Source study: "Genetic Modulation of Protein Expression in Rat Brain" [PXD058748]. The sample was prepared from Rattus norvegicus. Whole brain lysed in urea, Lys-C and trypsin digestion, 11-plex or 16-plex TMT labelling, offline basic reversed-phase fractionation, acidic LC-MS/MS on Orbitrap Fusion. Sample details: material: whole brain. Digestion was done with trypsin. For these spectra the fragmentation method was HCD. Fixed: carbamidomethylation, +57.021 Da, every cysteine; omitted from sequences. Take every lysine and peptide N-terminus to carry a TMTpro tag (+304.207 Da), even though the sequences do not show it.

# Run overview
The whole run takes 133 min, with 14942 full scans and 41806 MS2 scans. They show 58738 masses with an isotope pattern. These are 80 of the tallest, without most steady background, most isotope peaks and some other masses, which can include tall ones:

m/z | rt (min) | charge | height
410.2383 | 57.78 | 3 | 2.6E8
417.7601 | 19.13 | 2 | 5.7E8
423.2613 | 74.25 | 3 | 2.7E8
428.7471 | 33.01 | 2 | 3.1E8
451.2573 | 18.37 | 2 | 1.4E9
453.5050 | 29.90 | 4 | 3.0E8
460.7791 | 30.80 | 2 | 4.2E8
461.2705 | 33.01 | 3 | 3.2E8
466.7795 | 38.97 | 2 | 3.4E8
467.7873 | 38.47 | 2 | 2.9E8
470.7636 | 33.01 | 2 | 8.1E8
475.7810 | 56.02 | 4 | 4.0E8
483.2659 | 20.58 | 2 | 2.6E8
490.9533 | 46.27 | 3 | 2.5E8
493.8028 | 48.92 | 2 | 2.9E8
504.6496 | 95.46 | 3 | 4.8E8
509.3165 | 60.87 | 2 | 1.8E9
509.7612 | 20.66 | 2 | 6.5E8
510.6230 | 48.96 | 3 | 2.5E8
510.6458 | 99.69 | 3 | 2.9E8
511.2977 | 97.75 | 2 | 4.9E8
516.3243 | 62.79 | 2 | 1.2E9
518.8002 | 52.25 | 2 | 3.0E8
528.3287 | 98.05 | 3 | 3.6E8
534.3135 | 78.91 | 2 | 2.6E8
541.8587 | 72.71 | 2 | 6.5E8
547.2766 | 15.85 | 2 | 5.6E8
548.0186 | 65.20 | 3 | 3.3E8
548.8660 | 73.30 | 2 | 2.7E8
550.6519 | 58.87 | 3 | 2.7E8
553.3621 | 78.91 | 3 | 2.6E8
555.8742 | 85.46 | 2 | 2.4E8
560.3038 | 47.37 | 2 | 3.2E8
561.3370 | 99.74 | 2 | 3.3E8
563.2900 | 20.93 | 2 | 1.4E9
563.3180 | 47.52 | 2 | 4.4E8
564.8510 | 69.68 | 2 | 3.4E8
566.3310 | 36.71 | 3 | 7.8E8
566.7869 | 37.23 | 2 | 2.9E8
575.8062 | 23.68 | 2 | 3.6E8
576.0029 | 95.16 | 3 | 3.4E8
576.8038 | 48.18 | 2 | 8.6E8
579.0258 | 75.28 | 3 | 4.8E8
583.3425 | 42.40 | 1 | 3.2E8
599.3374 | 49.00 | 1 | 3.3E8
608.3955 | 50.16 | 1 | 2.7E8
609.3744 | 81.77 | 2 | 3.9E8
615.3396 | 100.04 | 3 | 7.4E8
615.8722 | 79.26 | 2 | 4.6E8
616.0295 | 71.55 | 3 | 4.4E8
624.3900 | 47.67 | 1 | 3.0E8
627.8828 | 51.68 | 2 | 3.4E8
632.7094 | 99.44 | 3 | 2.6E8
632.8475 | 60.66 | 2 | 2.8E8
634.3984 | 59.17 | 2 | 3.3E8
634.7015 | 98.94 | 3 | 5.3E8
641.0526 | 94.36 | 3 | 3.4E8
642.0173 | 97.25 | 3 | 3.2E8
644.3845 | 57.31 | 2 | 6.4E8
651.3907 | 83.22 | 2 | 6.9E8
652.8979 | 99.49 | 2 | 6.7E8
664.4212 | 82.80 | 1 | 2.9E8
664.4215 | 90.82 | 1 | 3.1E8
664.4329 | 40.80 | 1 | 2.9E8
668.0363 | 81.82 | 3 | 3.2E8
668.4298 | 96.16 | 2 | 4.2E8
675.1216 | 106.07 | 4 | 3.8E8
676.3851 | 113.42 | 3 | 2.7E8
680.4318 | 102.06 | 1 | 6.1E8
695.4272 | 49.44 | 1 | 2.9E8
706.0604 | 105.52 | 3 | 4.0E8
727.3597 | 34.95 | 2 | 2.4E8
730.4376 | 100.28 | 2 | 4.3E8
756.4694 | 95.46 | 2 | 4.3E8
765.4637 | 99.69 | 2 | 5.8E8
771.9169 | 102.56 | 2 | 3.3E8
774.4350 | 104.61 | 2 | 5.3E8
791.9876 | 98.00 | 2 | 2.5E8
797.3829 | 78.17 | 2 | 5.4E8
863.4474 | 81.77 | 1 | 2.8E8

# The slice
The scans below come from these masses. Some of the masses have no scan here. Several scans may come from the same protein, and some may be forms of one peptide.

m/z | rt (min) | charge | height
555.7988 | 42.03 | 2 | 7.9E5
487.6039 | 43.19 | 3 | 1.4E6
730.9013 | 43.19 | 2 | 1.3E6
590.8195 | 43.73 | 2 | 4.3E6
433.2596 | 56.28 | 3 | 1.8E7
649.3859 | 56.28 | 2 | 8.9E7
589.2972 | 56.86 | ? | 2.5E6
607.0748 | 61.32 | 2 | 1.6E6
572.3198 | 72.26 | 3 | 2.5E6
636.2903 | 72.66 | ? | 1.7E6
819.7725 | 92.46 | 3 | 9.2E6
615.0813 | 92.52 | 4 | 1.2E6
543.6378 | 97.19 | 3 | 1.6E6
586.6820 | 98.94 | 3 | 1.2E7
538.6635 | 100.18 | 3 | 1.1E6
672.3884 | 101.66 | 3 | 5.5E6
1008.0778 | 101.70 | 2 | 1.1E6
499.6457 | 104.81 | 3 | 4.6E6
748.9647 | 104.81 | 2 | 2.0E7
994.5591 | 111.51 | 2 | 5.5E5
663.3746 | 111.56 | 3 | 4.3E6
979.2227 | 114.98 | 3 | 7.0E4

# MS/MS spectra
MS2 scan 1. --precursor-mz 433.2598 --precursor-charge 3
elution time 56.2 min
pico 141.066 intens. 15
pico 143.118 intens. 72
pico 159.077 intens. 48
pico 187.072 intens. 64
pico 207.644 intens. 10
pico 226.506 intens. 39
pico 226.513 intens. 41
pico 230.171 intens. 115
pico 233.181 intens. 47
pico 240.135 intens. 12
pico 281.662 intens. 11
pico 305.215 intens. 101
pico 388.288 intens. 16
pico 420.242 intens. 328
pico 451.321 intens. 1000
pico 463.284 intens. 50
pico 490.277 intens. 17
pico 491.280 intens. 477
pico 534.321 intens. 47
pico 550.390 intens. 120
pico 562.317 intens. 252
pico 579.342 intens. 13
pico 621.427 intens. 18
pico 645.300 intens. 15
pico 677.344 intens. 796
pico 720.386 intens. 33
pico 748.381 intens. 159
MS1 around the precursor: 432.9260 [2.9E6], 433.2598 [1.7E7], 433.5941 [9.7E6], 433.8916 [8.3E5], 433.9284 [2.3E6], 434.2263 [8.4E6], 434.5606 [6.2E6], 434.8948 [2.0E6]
Proposed peptide: DAADAVK
Assignment confidence: 99%
Fragment ions: 451.32 [y1], 550.39 [y2], 621.43 [y3], 420.24 [b1], 491.28 [b2], 562.32 [b3], 677.34 [b4], 748.38 [b5], 463.28 [a2], 534.32 [a3], 720.39 [a5], 159.08 [internal-AD-CO], 187.07 [internal-AD], 305.22 [intact tag]

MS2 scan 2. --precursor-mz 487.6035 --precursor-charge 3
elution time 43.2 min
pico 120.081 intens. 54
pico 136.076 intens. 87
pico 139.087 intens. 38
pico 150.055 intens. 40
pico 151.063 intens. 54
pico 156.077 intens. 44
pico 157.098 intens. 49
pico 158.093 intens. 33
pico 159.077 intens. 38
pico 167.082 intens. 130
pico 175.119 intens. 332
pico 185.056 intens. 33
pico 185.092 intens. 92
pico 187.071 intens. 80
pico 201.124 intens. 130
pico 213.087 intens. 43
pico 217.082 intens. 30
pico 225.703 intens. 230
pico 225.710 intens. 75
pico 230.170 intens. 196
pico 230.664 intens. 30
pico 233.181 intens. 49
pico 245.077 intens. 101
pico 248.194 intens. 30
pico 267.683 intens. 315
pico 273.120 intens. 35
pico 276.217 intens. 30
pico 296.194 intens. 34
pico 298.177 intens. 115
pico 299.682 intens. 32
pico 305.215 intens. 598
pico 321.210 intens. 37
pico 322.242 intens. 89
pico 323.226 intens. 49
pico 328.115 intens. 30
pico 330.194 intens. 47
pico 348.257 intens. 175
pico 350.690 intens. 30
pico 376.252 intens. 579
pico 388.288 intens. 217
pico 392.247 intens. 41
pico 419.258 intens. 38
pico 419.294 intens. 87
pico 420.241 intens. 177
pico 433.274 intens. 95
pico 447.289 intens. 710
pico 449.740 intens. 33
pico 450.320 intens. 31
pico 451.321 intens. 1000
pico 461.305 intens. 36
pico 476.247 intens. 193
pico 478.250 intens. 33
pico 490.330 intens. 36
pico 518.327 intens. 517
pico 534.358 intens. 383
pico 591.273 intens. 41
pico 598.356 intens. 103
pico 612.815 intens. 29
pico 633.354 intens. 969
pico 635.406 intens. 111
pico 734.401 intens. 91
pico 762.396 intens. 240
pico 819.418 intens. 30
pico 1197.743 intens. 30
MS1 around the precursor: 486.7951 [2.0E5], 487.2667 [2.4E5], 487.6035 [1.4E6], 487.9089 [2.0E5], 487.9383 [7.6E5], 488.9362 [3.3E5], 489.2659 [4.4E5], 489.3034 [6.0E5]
Proposed peptide: AAADETM[Oxidation]K
Assignment confidence: 99%
Fragment ions: 451.32 [y1], 598.36 [y2], 299.68 [y2²⁺], 376.25 [b1], 447.29 [b2], 518.33 [b3], 633.35 [b4], 762.40 [b5], 534.36 [y2-CH4SO], 267.68 [y2-CH4SO²⁺], 635.41 [y3-CH4SO], 348.26 [a1], 419.29 [a2], 490.33 [a3], 734.40 [a5], 159.08 [internal-AD-CO], 187.07 [internal-AD], 217.08 [internal-DE-CO], 245.08 [internal-DE], 305.22 [intact tag]

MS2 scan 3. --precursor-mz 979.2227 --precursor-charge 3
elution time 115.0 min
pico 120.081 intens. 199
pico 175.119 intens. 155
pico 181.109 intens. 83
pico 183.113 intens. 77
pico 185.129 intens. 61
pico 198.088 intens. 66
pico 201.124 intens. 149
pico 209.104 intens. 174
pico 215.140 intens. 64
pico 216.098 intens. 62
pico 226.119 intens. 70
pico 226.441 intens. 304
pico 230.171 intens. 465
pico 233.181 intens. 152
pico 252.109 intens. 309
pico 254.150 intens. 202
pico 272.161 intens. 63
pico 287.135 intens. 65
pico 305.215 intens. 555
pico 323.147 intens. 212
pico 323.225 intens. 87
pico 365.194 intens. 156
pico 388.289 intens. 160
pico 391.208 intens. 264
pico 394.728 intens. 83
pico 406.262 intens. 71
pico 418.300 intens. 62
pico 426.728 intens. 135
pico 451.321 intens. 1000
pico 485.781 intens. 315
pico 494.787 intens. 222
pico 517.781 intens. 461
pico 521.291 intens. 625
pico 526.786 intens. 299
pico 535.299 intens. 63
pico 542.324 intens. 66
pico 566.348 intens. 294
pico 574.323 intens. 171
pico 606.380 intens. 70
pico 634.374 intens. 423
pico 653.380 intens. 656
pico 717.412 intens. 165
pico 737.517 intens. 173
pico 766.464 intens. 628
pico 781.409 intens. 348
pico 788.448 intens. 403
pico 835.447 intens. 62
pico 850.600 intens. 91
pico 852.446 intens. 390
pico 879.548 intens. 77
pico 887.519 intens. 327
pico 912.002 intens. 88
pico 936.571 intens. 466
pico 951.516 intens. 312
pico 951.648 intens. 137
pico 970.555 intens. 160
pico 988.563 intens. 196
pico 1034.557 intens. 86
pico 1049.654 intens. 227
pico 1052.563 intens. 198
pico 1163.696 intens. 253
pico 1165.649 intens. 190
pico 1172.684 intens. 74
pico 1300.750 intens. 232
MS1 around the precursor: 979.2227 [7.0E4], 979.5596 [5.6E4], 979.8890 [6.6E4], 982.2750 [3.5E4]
Proposed peptide: TDLM[Oxidation]AVTLAQSLAHNIGIISDK
Assignment confidence: 99%
Fragment ions: 451.32 [y1], 566.35 [y2], 653.38 [y3], 766.46 [y4], 879.55 [y5], 936.57 [y6], 1049.65 [y7], 1163.70 [y8], 1300.75 [y9], 406.26 [b1], 521.29 [b2], 634.37 [b3], 781.41 [b4], 852.45 [b5], 951.52 [b6], 1052.56 [b7], 1165.65 [b8], 717.41 [b4-CH4SO], 788.45 [b5-CH4SO], 887.52 [b6-CH4SO], 988.56 [b7-CH4SO], 1034.56 [b7-H2O], 1172.68 [b9-CH4SO], 606.38 [a3], 181.11 [internal-AH-CO], 183.11 [internal-VT-H2O], 185.13 [internal-LA], 198.09 [internal-QS-H2O], 201.12 [internal-VT], 209.10 [internal-AH], 215.14 [internal-TL], 216.10 [internal-QS], 252.11 [internal-HN], 254.15 [internal-AVT-H2O], 272.16 [internal-AVT], 287.14 [internal-AQS], 323.15 [internal-AHN], 365.19 [internal-HNI], 305.22 [intact tag]

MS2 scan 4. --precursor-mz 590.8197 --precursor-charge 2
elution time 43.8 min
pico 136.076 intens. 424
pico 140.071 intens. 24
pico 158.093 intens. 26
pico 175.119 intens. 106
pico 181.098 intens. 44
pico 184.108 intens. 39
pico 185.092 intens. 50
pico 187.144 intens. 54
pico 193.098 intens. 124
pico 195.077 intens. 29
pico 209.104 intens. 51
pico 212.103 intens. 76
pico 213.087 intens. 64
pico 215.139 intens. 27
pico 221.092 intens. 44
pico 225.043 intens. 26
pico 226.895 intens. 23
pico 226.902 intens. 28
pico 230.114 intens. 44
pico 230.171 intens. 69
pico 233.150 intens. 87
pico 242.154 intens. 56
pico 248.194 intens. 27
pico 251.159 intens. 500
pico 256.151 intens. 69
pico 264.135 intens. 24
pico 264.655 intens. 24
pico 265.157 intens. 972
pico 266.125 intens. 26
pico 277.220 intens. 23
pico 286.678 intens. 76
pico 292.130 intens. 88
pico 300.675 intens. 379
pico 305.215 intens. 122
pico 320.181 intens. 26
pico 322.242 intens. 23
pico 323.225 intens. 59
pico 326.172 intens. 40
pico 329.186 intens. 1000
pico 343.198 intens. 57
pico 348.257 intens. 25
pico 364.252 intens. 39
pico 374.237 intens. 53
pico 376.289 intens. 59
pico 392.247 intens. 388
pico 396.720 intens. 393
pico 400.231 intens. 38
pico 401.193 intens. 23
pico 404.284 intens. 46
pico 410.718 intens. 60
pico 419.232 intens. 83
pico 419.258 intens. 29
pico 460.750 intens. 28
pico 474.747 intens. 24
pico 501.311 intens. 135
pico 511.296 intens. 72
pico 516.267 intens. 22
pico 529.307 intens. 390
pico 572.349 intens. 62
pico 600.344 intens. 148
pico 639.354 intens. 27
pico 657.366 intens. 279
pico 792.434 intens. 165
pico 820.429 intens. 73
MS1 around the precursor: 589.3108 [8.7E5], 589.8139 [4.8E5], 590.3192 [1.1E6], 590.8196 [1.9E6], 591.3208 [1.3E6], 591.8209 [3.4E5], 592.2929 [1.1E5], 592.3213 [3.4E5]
Proposed peptide: SHAGYQTI
Assignment confidence: 70%
Also possible: other (confidence 30%)
Fragment ions: 233.15 [y2], 392.25 [b1], 529.31 [b2], 600.34 [b3], 657.37 [b4], 329.19 [b4²⁺], 820.43 [b5], 410.72 [b5²⁺], 474.75 [b6²⁺], 215.14 [y2-H2O], 343.20 [y3-H2O], 511.30 [b2-H2O], 639.35 [b4-H2O], 320.18 [b4-H2O²⁺], 516.27 [b7-H2O²⁺], 364.25 [a1], 501.31 [a2], 572.35 [a3], 792.43 [a5], 193.10 [internal-GY-CO], 209.10 [internal-HA], 212.10 [internal-QT-H2O], 221.09 [internal-GY], 230.11 [internal-QT], 264.14 [internal-YQ-CO], 266.13 [internal-HAG], 292.13 [internal-YQ], 136.08 [immonium Y], 305.22 [intact tag]

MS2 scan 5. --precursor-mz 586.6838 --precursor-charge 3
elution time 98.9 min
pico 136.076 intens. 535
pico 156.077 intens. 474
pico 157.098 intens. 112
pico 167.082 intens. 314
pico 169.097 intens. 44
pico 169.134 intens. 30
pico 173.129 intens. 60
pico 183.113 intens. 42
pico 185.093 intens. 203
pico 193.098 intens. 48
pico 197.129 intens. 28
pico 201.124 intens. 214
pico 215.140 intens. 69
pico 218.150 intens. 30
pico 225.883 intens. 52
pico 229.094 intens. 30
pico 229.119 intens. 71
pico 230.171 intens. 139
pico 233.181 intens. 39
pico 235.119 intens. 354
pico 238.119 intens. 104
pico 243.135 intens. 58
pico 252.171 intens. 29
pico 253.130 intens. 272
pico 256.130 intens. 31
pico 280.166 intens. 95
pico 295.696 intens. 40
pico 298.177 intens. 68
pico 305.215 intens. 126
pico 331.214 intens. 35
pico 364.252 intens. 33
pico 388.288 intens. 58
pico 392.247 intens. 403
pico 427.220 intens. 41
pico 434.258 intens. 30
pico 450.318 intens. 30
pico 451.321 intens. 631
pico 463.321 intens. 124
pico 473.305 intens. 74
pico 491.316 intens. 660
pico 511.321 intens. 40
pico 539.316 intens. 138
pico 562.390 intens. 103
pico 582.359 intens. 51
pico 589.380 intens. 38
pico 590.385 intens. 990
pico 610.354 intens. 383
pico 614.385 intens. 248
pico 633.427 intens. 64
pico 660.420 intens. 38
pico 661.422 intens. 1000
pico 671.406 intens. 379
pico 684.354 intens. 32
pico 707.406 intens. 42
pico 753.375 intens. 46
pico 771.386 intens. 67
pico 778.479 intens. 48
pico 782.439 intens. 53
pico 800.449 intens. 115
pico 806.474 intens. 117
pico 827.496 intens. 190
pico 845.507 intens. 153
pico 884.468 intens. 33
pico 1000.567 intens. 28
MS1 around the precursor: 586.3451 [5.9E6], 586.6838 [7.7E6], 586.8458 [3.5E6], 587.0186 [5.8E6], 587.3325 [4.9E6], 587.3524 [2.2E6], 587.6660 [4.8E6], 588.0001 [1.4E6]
Proposed peptide: SVVAPSLEGYK
Assignment confidence: 99%
Fragment ions: 451.32 [y1], 614.39 [y2], 671.41 [y3], 800.45 [y4], 1000.57 [y6], 392.25 [b1], 491.32 [b2], 590.39 [b3], 661.42 [b4], 845.51 [b6], 782.44 [y4-H2O], 473.31 [b2-H2O], 827.50 [b6-H2O], 364.25 [a1], 463.32 [a2], 562.39 [a3], 633.43 [a4], 157.10 [internal-PS-CO], 167.08 [internal-PS-H2O], 169.10 [internal-AP], 173.13 [internal-SL-CO], 183.11 [internal-SL-H2O], 185.09 [internal-PS], 201.12 [internal-SL], 215.14 [internal-LE-CO], 238.12 [internal-APS-H2O], 243.14 [internal-LE], 256.13 [internal-APS], 280.17 [internal-PSL-H2O], 298.18 [internal-PSL], 427.22 [internal-PSLE], 136.08 [immonium Y], 305.22 [intact tag]

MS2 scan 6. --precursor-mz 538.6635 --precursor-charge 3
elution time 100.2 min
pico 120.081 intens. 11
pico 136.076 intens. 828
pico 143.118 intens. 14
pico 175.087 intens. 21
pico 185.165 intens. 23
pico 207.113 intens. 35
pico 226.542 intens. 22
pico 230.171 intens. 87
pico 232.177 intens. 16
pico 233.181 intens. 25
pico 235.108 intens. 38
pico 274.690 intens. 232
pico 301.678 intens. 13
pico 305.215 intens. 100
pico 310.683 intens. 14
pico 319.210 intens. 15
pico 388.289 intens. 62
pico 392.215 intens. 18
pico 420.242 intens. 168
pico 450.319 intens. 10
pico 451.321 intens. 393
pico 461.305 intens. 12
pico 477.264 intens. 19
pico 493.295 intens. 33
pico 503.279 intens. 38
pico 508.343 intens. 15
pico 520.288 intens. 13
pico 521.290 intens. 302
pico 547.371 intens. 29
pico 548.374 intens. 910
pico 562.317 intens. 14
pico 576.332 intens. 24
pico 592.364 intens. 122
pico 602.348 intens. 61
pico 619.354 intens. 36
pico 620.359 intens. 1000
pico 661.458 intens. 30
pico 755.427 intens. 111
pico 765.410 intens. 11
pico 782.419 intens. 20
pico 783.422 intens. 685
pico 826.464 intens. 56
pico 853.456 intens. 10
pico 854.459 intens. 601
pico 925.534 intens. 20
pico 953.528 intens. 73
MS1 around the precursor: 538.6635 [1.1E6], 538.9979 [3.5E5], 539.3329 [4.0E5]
Proposed peptide: DTVYAVIPK
Assignment confidence: 99%
Fragment ions: 451.32 [y1], 548.37 [y2], 274.69 [y2²⁺], 661.46 [y3], 420.24 [b1], 521.29 [b2], 620.36 [b3], 783.42 [b4], 854.46 [b5], 953.53 [b6], 503.28 [b2-H2O], 602.35 [b3-H2O], 765.41 [b4-H2O], 493.30 [a2], 592.36 [a3], 755.43 [a4], 826.46 [a5], 925.53 [a6], 207.11 [internal-YA-CO], 235.11 [internal-YA], 136.08 [immonium Y], 305.22 [intact tag]

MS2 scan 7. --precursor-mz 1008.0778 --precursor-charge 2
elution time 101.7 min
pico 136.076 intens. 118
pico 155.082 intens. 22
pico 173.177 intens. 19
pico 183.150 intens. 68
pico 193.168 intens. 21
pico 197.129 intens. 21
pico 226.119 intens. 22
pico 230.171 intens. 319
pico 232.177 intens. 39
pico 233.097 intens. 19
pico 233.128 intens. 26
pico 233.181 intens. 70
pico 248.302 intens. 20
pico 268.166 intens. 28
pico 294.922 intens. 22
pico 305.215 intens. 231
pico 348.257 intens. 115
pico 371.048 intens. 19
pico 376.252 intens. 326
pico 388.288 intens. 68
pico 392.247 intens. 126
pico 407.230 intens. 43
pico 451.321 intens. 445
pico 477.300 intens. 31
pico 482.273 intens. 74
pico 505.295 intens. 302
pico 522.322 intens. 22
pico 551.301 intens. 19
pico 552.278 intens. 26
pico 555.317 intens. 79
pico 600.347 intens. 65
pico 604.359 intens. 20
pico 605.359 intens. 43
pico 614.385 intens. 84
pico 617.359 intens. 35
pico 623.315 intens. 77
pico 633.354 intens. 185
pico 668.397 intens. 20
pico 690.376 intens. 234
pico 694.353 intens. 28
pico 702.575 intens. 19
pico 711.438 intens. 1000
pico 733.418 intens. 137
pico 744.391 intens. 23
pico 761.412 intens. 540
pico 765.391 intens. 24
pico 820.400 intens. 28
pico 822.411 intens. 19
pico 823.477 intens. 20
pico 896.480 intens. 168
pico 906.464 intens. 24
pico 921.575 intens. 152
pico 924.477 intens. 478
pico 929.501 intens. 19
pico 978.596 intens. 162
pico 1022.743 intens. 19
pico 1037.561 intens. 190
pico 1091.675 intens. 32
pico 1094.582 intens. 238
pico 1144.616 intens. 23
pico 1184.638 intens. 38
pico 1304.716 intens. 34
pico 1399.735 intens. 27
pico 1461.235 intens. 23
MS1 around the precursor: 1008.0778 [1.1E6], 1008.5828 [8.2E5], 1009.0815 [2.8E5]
Proposed peptide: AEQGAYLGPLPYK
Assignment confidence: 99%
Fragment ions: 451.32 [y1], 614.39 [y2], 711.44 [y3], 921.58 [y5], 978.60 [y6], 1091.68 [y7], 376.25 [b1], 505.30 [b2], 633.35 [b3], 690.38 [b4], 761.41 [b5], 924.48 [b6], 1037.56 [b7], 1094.58 [b8], 1304.72 [b10], 744.39 [b5-NH3], 906.46 [b6-H2O], 348.26 [a1], 477.30 [a2], 605.36 [a3], 733.42 [a5], 896.48 [a6], 155.08 [internal-GP], 268.17 [internal-LGP], 136.08 [immonium Y], 305.22 [intact tag]

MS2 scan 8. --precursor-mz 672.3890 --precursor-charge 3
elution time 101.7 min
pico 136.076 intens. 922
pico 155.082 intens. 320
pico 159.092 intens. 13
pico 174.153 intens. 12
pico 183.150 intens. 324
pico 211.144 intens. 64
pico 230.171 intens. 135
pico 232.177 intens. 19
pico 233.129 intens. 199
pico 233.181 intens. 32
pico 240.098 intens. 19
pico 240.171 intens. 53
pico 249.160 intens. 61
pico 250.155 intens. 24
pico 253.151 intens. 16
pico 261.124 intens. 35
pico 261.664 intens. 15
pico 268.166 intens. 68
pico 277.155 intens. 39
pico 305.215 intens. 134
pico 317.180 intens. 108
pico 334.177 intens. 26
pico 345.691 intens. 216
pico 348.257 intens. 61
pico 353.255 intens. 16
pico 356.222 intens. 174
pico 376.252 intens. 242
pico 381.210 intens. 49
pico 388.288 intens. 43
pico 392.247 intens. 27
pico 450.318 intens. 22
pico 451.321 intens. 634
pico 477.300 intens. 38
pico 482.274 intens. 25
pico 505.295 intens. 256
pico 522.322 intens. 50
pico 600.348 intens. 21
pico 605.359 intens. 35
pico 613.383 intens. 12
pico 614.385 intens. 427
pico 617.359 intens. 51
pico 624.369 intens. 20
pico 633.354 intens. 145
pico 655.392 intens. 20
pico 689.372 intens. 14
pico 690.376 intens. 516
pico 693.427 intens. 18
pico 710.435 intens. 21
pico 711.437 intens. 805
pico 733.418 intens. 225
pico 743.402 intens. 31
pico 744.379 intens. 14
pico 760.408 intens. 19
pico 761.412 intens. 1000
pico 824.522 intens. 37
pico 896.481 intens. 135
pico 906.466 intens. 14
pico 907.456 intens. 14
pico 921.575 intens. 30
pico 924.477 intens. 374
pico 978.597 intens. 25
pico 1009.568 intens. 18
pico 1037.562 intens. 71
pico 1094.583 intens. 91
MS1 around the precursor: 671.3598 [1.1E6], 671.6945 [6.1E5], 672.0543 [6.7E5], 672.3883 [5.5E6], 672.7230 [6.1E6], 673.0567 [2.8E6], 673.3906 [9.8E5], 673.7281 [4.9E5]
The same neutral mass as scan 7, at another charge and at about the same time. Shared peaks include that scan's b6, b7, b8, y1, y2, y3, y5 and y6.
Proposed peptide: AEQGAYLGPLPYK
Assignment confidence: 99%
Fragment ions: 451.32 [y1], 614.39 [y2], 711.44 [y3], 356.22 [y3²⁺], 824.52 [y4], 921.58 [y5], 978.60 [y6], 376.25 [b1], 505.30 [b2], 633.35 [b3], 690.38 [b4], 761.41 [b5], 924.48 [b6], 1037.56 [b7], 1094.58 [b8], 693.43 [y3-H2O], 743.40 [b5-H2O], 744.38 [b5-NH3], 906.47 [b6-H2O], 907.46 [b6-NH3], 348.26 [a1], 477.30 [a2], 605.36 [a3], 733.42 [a5], 896.48 [a6], 1009.57 [a7], 155.08 [internal-GP], 183.15 [internal-PL-CO], 211.14 [internal-PL], 233.13 [internal-PY-CO], 249.16 [internal-YL-CO], 261.12 [internal-PY], 268.17 [internal-LGP], 277.16 [internal-YL], 334.18 [internal-YLG], 136.08 [immonium Y], 305.22 [intact tag]

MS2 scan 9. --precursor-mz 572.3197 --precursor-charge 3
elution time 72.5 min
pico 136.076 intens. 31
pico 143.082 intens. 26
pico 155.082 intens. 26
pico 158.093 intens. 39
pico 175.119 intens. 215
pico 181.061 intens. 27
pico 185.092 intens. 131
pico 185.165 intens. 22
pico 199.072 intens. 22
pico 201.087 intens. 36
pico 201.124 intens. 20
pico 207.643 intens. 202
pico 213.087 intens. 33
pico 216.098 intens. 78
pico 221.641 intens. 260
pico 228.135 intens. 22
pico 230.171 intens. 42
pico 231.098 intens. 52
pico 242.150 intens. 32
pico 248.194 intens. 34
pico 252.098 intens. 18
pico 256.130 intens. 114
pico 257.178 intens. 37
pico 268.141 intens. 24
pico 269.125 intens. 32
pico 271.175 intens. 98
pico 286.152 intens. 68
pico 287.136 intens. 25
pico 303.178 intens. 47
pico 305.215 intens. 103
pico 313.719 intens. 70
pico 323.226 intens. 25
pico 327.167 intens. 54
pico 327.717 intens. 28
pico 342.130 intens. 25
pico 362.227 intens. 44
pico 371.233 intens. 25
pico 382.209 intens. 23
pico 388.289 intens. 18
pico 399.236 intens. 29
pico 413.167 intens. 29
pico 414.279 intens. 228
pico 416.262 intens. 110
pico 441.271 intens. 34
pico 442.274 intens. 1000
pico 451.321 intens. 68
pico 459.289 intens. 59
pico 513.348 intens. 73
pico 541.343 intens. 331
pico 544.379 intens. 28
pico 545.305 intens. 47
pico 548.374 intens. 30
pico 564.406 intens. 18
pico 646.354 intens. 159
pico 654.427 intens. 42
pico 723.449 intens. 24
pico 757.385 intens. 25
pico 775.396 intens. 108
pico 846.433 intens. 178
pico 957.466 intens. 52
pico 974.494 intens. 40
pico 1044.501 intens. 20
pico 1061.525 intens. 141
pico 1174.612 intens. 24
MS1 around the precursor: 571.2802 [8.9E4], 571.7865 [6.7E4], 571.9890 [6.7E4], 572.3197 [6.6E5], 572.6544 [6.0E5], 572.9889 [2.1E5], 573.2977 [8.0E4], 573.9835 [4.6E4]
Proposed peptide: HVISQAETELQR
Assignment confidence: 99%
Fragment ions: 175.12 [y1], 303.18 [y2], 416.26 [y3], 545.31 [y4], 646.35 [y5], 775.40 [y6], 846.43 [y7], 974.49 [y8], 1061.53 [y9], 1174.61 [y10], 442.27 [b1], 221.64 [b1²⁺], 541.34 [b2], 271.18 [b2²⁺], 654.43 [b3], 327.72 [b3²⁺], 371.23 [b4²⁺], 158.09 [y1-NH3], 286.15 [y2-NH3], 399.24 [y3-NH3], 757.39 [y6-H2O], 957.47 [y8-NH3], 1044.50 [y9-NH3], 723.45 [b4-H2O], 362.23 [b4-H2O²⁺], 414.28 [a1], 513.35 [a2], 201.09 [internal-AE], 201.12 [internal-IS], 213.09 [internal-ET-H2O], 216.10 [internal-SQ], 231.10 [internal-ET], 242.15 [internal-LQ], 269.13 [internal-SQA-H2O], 287.14 [internal-SQA], 305.22 [intact tag]

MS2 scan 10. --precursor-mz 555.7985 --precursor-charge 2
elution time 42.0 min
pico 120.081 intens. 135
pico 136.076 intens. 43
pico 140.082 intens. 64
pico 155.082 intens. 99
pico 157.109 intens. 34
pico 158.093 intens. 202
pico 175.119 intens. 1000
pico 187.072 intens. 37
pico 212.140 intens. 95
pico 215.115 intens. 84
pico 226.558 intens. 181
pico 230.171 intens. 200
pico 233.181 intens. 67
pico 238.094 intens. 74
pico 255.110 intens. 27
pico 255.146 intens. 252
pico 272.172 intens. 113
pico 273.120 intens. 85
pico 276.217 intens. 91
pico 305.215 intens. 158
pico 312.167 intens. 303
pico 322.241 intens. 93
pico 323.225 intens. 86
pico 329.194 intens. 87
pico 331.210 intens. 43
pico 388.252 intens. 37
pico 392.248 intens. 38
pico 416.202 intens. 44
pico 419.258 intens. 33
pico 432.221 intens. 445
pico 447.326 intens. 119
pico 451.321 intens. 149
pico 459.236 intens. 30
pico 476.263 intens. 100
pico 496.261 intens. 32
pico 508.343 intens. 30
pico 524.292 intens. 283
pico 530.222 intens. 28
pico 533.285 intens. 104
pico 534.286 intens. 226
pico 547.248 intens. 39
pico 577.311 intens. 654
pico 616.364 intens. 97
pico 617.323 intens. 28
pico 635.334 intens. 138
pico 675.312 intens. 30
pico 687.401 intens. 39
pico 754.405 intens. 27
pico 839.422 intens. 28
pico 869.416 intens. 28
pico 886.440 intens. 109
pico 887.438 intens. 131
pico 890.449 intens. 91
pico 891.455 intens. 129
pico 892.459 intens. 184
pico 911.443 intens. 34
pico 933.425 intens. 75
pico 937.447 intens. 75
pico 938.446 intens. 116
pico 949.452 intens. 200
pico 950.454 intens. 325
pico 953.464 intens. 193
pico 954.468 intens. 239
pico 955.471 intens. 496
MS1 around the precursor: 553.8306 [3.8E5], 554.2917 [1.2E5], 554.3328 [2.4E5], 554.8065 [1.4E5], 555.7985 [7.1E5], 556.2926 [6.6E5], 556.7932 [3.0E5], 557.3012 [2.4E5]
Proposed peptide: GGDTFGPR
Assignment confidence: 99%
Fragment ions: 175.12 [y1], 272.17 [y2], 329.19 [y3], 476.26 [y4], 577.31 [y5], 419.26 [b2], 534.29 [b3], 635.33 [b4], 839.42 [b6], 157.11 [y1-H2O], 158.09 [y1-NH3], 255.15 [y2-NH3], 312.17 [y3-NH3], 459.24 [y4-NH3], 675.31 [y6-NH3], 617.32 [b4-H2O], 120.08 [immonium F], 305.22 [intact tag]

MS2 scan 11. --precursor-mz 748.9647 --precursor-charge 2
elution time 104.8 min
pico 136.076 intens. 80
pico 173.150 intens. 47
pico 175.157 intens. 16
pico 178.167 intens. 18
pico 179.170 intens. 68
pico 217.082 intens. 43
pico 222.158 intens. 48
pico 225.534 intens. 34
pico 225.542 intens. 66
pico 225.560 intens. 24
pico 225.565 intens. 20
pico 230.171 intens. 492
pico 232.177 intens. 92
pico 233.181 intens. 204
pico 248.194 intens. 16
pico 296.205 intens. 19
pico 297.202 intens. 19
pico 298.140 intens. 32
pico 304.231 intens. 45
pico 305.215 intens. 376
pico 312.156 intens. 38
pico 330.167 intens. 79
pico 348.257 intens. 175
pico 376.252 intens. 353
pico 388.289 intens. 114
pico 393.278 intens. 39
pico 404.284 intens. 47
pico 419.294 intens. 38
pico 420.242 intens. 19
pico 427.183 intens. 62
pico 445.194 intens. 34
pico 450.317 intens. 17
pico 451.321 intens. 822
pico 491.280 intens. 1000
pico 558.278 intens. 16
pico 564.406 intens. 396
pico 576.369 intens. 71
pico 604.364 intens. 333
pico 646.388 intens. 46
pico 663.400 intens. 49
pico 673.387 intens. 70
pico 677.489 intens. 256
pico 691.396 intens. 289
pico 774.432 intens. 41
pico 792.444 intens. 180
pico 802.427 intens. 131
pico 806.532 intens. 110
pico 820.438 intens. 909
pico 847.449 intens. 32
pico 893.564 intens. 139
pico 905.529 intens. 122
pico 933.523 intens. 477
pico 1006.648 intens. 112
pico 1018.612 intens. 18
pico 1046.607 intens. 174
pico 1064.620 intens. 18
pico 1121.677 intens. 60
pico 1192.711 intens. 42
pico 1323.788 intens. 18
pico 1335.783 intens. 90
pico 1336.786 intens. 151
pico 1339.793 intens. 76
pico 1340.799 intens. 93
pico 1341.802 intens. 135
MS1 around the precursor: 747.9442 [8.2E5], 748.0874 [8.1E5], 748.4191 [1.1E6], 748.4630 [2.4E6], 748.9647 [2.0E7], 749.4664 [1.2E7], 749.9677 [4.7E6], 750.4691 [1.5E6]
Proposed peptide: ADLSELLK
Assignment confidence: 85%
Also possible: ADISEILK (confidence 10%)
Fragment ions under the best match: 451.32 [y1], 564.41 [y2], 677.49 [y3], 806.53 [y4], 893.56 [y5], 1006.65 [y6], 1121.68 [y7], 376.25 [b1], 491.28 [b2], 604.36 [b3], 691.40 [b4], 820.44 [b5], 933.52 [b6], 1046.61 [b7], 673.39 [b4-H2O], 802.43 [b5-H2O], 348.26 [a1], 576.37 [a3], 663.40 [a4], 792.44 [a5], 905.53 [a6], 1018.61 [a7], 217.08 [internal-SE], 312.16 [internal-LSE-H2O], 330.17 [internal-LSE], 445.19 [internal-DLSE], 305.22 [intact tag]

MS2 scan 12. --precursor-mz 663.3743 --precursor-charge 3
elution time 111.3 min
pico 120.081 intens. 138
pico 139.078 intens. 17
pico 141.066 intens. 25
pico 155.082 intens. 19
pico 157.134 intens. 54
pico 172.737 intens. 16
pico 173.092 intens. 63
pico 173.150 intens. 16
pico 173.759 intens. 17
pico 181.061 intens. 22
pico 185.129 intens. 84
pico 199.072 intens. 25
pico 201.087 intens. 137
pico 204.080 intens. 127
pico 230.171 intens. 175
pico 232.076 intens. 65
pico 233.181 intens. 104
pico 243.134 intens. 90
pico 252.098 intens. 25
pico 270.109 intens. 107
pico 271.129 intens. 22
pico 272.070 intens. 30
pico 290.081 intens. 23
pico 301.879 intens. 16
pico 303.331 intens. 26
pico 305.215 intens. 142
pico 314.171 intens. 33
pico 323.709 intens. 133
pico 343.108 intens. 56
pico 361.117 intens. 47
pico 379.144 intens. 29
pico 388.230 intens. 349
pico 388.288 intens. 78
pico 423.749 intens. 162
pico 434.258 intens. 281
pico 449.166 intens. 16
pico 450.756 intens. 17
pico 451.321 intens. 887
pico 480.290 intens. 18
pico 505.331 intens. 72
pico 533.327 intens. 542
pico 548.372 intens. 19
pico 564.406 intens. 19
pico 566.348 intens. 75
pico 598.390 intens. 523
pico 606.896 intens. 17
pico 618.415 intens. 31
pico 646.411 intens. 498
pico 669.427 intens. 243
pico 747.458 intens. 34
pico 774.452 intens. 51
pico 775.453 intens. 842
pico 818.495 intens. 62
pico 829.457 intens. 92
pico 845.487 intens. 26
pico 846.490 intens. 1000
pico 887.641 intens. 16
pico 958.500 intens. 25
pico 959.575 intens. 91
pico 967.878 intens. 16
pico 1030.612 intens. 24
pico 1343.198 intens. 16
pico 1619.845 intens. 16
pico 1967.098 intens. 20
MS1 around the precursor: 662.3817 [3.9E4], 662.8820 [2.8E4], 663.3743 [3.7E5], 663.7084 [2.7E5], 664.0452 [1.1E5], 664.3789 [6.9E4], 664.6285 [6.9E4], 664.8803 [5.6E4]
Proposed peptide: EVIEAIAECAFK
Assignment confidence: 99%
Fragment ions: 451.32 [y1], 598.39 [y2], 669.43 [y3], 829.46 [y4], 958.50 [y5], 434.26 [b1], 533.33 [b2], 646.41 [b3], 775.45 [b4], 846.49 [b5], 959.58 [b6], 1030.61 [b7], 505.33 [a2], 618.42 [a3], 747.46 [a4], 818.50 [a5], 157.13 [internal-AI-CO], 173.09 [internal-EA-CO], 185.13 [internal-AI], 201.09 [internal-EA], 204.08 [internal-CA-CO], 232.08 [internal-CA], 243.13 [internal-IE], 272.07 [internal-EC-H2O], 290.08 [internal-EC], 314.17 [internal-IEA], 343.11 [internal-AEC-H2O], 361.12 [internal-AEC], 379.14 [internal-CAF], 120.08 [immonium F], 305.22 [intact tag]

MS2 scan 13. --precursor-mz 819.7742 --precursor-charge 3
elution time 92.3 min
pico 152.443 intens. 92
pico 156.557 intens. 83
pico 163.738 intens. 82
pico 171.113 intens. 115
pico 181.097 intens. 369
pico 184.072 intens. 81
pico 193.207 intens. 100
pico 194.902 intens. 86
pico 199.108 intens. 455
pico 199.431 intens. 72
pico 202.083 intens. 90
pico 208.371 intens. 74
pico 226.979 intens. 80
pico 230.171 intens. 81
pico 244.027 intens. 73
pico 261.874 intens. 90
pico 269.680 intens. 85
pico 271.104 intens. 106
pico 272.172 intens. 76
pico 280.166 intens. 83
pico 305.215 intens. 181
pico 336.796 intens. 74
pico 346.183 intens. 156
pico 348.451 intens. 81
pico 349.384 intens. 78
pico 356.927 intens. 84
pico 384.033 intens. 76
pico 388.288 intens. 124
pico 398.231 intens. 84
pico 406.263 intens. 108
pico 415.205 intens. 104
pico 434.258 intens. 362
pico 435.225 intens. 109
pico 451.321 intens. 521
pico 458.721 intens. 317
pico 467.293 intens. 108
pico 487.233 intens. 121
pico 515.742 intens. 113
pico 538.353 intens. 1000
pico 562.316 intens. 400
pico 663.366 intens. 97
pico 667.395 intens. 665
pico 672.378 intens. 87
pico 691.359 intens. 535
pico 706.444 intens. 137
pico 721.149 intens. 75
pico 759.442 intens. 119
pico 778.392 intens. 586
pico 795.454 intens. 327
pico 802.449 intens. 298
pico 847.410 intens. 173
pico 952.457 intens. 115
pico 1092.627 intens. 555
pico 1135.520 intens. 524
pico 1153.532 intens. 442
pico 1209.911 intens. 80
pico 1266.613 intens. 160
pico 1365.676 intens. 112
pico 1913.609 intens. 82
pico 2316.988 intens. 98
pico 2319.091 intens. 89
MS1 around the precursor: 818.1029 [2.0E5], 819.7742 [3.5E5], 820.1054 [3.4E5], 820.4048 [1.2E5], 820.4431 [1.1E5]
Proposed peptide: EQESSSGGSLVPTVQESK
Assignment confidence: 99%
Fragment ions: 451.32 [y1], 538.35 [y2], 269.68 [y2²⁺], 667.40 [y3], 795.45 [y4], 398.23 [y4²⁺], 1092.63 [y7], 434.26 [b1], 562.32 [b2], 691.36 [b3], 778.39 [b4], 952.46 [b6], 1153.53 [b9], 1266.61 [b10], 1365.68 [b11], 847.41 [b5-H2O], 1135.52 [b9-H2O], 406.26 [a1], 663.37 [a3], 171.11 [internal-PT-CO], 181.10 [internal-PT-H2O], 184.07 [internal-SGG-H2O], 199.11 [internal-PT], 202.08 [internal-SGG], 305.22 [intact tag]

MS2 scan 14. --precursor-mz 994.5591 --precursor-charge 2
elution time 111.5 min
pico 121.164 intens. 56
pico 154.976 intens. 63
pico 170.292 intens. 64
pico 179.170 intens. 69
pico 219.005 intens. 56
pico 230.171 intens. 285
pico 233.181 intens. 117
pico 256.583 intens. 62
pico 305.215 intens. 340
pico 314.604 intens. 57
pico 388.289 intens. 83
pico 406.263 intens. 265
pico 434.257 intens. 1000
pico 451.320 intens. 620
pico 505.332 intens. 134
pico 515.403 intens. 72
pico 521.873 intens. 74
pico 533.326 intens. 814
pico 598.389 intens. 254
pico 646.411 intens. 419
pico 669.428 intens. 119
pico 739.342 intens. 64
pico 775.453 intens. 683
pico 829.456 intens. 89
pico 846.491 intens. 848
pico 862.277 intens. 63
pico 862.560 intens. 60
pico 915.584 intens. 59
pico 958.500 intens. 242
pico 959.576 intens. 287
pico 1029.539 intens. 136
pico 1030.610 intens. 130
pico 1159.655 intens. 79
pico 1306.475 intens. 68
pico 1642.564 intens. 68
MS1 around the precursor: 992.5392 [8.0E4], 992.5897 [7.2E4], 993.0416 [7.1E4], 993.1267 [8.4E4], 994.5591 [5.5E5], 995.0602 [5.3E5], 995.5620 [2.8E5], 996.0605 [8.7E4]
The same neutral mass as scan 12, at another charge and at about the same time. The peaks in common include that scan's b5, b6, b7, y1, y2, y3, y4 and y5.
Proposed peptide: EVIEAIAECAFK
Assignment confidence: 99%
Fragment ions: 451.32 [y1], 598.39 [y2], 669.43 [y3], 829.46 [y4], 958.50 [y5], 1029.54 [y6], 434.26 [b1], 533.33 [b2], 646.41 [b3], 775.45 [b4], 846.49 [b5], 959.58 [b6], 1030.61 [b7], 1159.66 [b8], 406.26 [a1], 505.33 [a2], 305.22 [intact tag]

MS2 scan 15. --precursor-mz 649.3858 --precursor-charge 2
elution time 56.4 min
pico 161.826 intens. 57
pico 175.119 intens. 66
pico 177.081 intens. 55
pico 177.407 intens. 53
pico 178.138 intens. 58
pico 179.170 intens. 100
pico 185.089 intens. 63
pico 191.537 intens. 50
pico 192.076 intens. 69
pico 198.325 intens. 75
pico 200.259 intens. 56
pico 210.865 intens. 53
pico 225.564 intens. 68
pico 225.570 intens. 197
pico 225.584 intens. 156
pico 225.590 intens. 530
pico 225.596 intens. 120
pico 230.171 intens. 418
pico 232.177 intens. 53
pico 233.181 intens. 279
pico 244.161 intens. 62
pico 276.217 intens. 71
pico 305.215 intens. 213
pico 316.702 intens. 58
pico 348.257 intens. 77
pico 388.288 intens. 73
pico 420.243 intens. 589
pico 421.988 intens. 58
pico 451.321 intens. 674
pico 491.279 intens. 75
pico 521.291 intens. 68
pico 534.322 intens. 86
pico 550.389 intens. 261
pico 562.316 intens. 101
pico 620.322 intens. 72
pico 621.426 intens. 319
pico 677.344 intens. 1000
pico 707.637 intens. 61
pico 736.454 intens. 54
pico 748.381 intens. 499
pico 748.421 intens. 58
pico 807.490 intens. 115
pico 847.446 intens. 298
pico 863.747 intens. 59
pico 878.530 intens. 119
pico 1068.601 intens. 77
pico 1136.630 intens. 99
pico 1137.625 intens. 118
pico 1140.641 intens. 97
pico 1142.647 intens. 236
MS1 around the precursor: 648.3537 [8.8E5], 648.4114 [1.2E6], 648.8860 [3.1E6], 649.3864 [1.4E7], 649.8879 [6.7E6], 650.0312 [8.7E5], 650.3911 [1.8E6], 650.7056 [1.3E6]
Same neutral mass as scan 1, at another charge and at about the same time. Recurring here: scan 1's b1, b2, b3, b4, b5, y1, y2 and y3.
Proposed peptide: DAADAVK
Assignment confidence: 99%
Fragment ions: 451.32 [y1], 550.39 [y2], 621.43 [y3], 736.45 [y4], 807.49 [y5], 878.53 [y6], 420.24 [b1], 491.28 [b2], 562.32 [b3], 677.34 [b4], 748.38 [b5], 847.45 [b6], 534.32 [a3], 305.22 [intact tag]

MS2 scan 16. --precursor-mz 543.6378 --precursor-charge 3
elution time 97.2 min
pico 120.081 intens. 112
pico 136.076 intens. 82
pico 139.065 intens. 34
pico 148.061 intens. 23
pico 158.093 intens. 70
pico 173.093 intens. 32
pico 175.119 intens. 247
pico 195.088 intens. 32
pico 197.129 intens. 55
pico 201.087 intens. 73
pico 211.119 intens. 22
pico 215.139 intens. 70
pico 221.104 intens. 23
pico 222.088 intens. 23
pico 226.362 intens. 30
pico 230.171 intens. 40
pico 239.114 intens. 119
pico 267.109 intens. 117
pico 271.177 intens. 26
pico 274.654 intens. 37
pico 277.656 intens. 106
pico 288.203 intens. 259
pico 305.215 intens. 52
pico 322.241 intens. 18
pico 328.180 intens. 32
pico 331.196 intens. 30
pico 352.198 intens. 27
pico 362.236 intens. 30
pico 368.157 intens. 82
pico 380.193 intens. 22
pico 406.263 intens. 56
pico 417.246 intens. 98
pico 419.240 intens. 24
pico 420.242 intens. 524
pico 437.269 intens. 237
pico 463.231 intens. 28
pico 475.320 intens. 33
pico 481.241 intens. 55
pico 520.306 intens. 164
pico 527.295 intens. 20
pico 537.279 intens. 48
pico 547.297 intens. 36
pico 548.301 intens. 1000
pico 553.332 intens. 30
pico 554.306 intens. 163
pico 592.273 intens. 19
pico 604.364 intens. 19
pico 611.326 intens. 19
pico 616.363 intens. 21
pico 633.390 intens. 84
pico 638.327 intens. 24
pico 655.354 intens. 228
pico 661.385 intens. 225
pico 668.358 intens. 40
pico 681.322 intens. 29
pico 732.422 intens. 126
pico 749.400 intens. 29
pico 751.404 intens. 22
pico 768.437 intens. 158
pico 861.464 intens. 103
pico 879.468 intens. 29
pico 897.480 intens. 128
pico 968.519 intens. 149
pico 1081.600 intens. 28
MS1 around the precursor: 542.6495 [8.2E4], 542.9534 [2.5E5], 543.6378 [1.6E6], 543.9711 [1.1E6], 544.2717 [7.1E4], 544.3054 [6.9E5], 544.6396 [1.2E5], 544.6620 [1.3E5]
Proposed peptide: DQIAELTHELR
Assignment confidence: 99%
Fragment ions: 175.12 [y1], 288.20 [y2], 417.25 [y3], 554.31 [y4], 277.66 [y4²⁺], 655.35 [y5], 328.18 [y5²⁺], 768.44 [y6], 897.48 [y7], 968.52 [y8], 1081.60 [y9], 420.24 [b1], 548.30 [b2], 661.39 [b3], 732.42 [b4], 861.46 [b5], 158.09 [y1-NH3], 271.18 [y2-NH3], 537.28 [y4-NH3], 638.33 [y5-NH3], 751.40 [y6-NH3], 879.47 [y7-H2O], 520.31 [a2], 633.39 [a3], 173.09 [internal-AE-CO], 197.13 [internal-LT-H2O], 201.09 [internal-AE], 211.12 [internal-TH-CO], 215.14 [internal-LT], 221.10 [internal-TH-H2O], 239.11 [internal-TH], 267.11 [internal-HE], 352.20 [internal-LTH], 368.16 [internal-THE], 380.19 [internal-HEL], 481.24 [internal-ELTH], 305.22 [intact tag]

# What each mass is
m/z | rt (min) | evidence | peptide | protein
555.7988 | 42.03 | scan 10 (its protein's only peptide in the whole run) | GGDTFGPR | Akap8l (rests on one peptide)
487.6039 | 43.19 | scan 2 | AAADETM[Oxidation]K | Camk4
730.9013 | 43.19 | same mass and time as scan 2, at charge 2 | AAADETM[Oxidation]K | Camk4
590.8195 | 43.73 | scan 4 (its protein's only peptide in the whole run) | SHAGYQTI (uncertain) | Lamp1, if the peptide is right (rests on one peptide)
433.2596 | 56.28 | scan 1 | DAADAVK | Camk4
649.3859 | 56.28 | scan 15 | DAADAVK | Camk4
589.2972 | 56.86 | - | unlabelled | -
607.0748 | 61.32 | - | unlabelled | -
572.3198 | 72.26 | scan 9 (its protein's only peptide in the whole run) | HVISQAETELQR | Cibar1 (rests on one peptide)
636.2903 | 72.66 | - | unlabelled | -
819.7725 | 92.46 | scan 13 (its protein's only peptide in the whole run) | EQESSSGGSLVPTVQESK | Tmx3 (rests on one peptide)
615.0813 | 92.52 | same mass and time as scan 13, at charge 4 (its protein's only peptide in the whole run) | EQESSSGGSLVPTVQESK | Tmx3 (rests on one peptide)
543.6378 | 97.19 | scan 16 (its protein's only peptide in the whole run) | DQIAELTHELR | Evi5 (rests on one peptide)
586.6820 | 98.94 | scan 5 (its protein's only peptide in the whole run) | SVVAPSLEGYK | Pmch (rests on one peptide)
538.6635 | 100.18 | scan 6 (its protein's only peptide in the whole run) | DTVYAVIPK | Atpaf1 (rests on one peptide)
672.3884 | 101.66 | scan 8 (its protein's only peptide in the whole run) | AEQGAYLGPLPYK | A1m (rests on one peptide)
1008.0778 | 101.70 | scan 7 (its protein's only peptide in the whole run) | AEQGAYLGPLPYK | A1m (rests on one peptide)
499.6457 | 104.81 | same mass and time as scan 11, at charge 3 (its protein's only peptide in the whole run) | ADLSELLK | Hmox2 (rests on one peptide)
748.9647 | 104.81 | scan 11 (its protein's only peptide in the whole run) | ADLSELLK | Hmox2 (rests on one peptide)
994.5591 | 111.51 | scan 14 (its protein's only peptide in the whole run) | EVIEAIAECAFK | Plcb1 (rests on one peptide)
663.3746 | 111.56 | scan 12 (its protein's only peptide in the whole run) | EVIEAIAECAFK | Plcb1 (rests on one peptide)
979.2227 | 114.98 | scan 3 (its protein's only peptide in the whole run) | TDLM[Oxidation]AVTLAQSLAHNIGIISDK | Adam22 (rests on one peptide)

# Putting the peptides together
- Scans 1, 2 and 15: 2 peptides of Calcium/calmodulin-dependent protein kinase type IV (Camk4, P13234). These scans cover residues 136-142 and 382-389 of its 474 residues.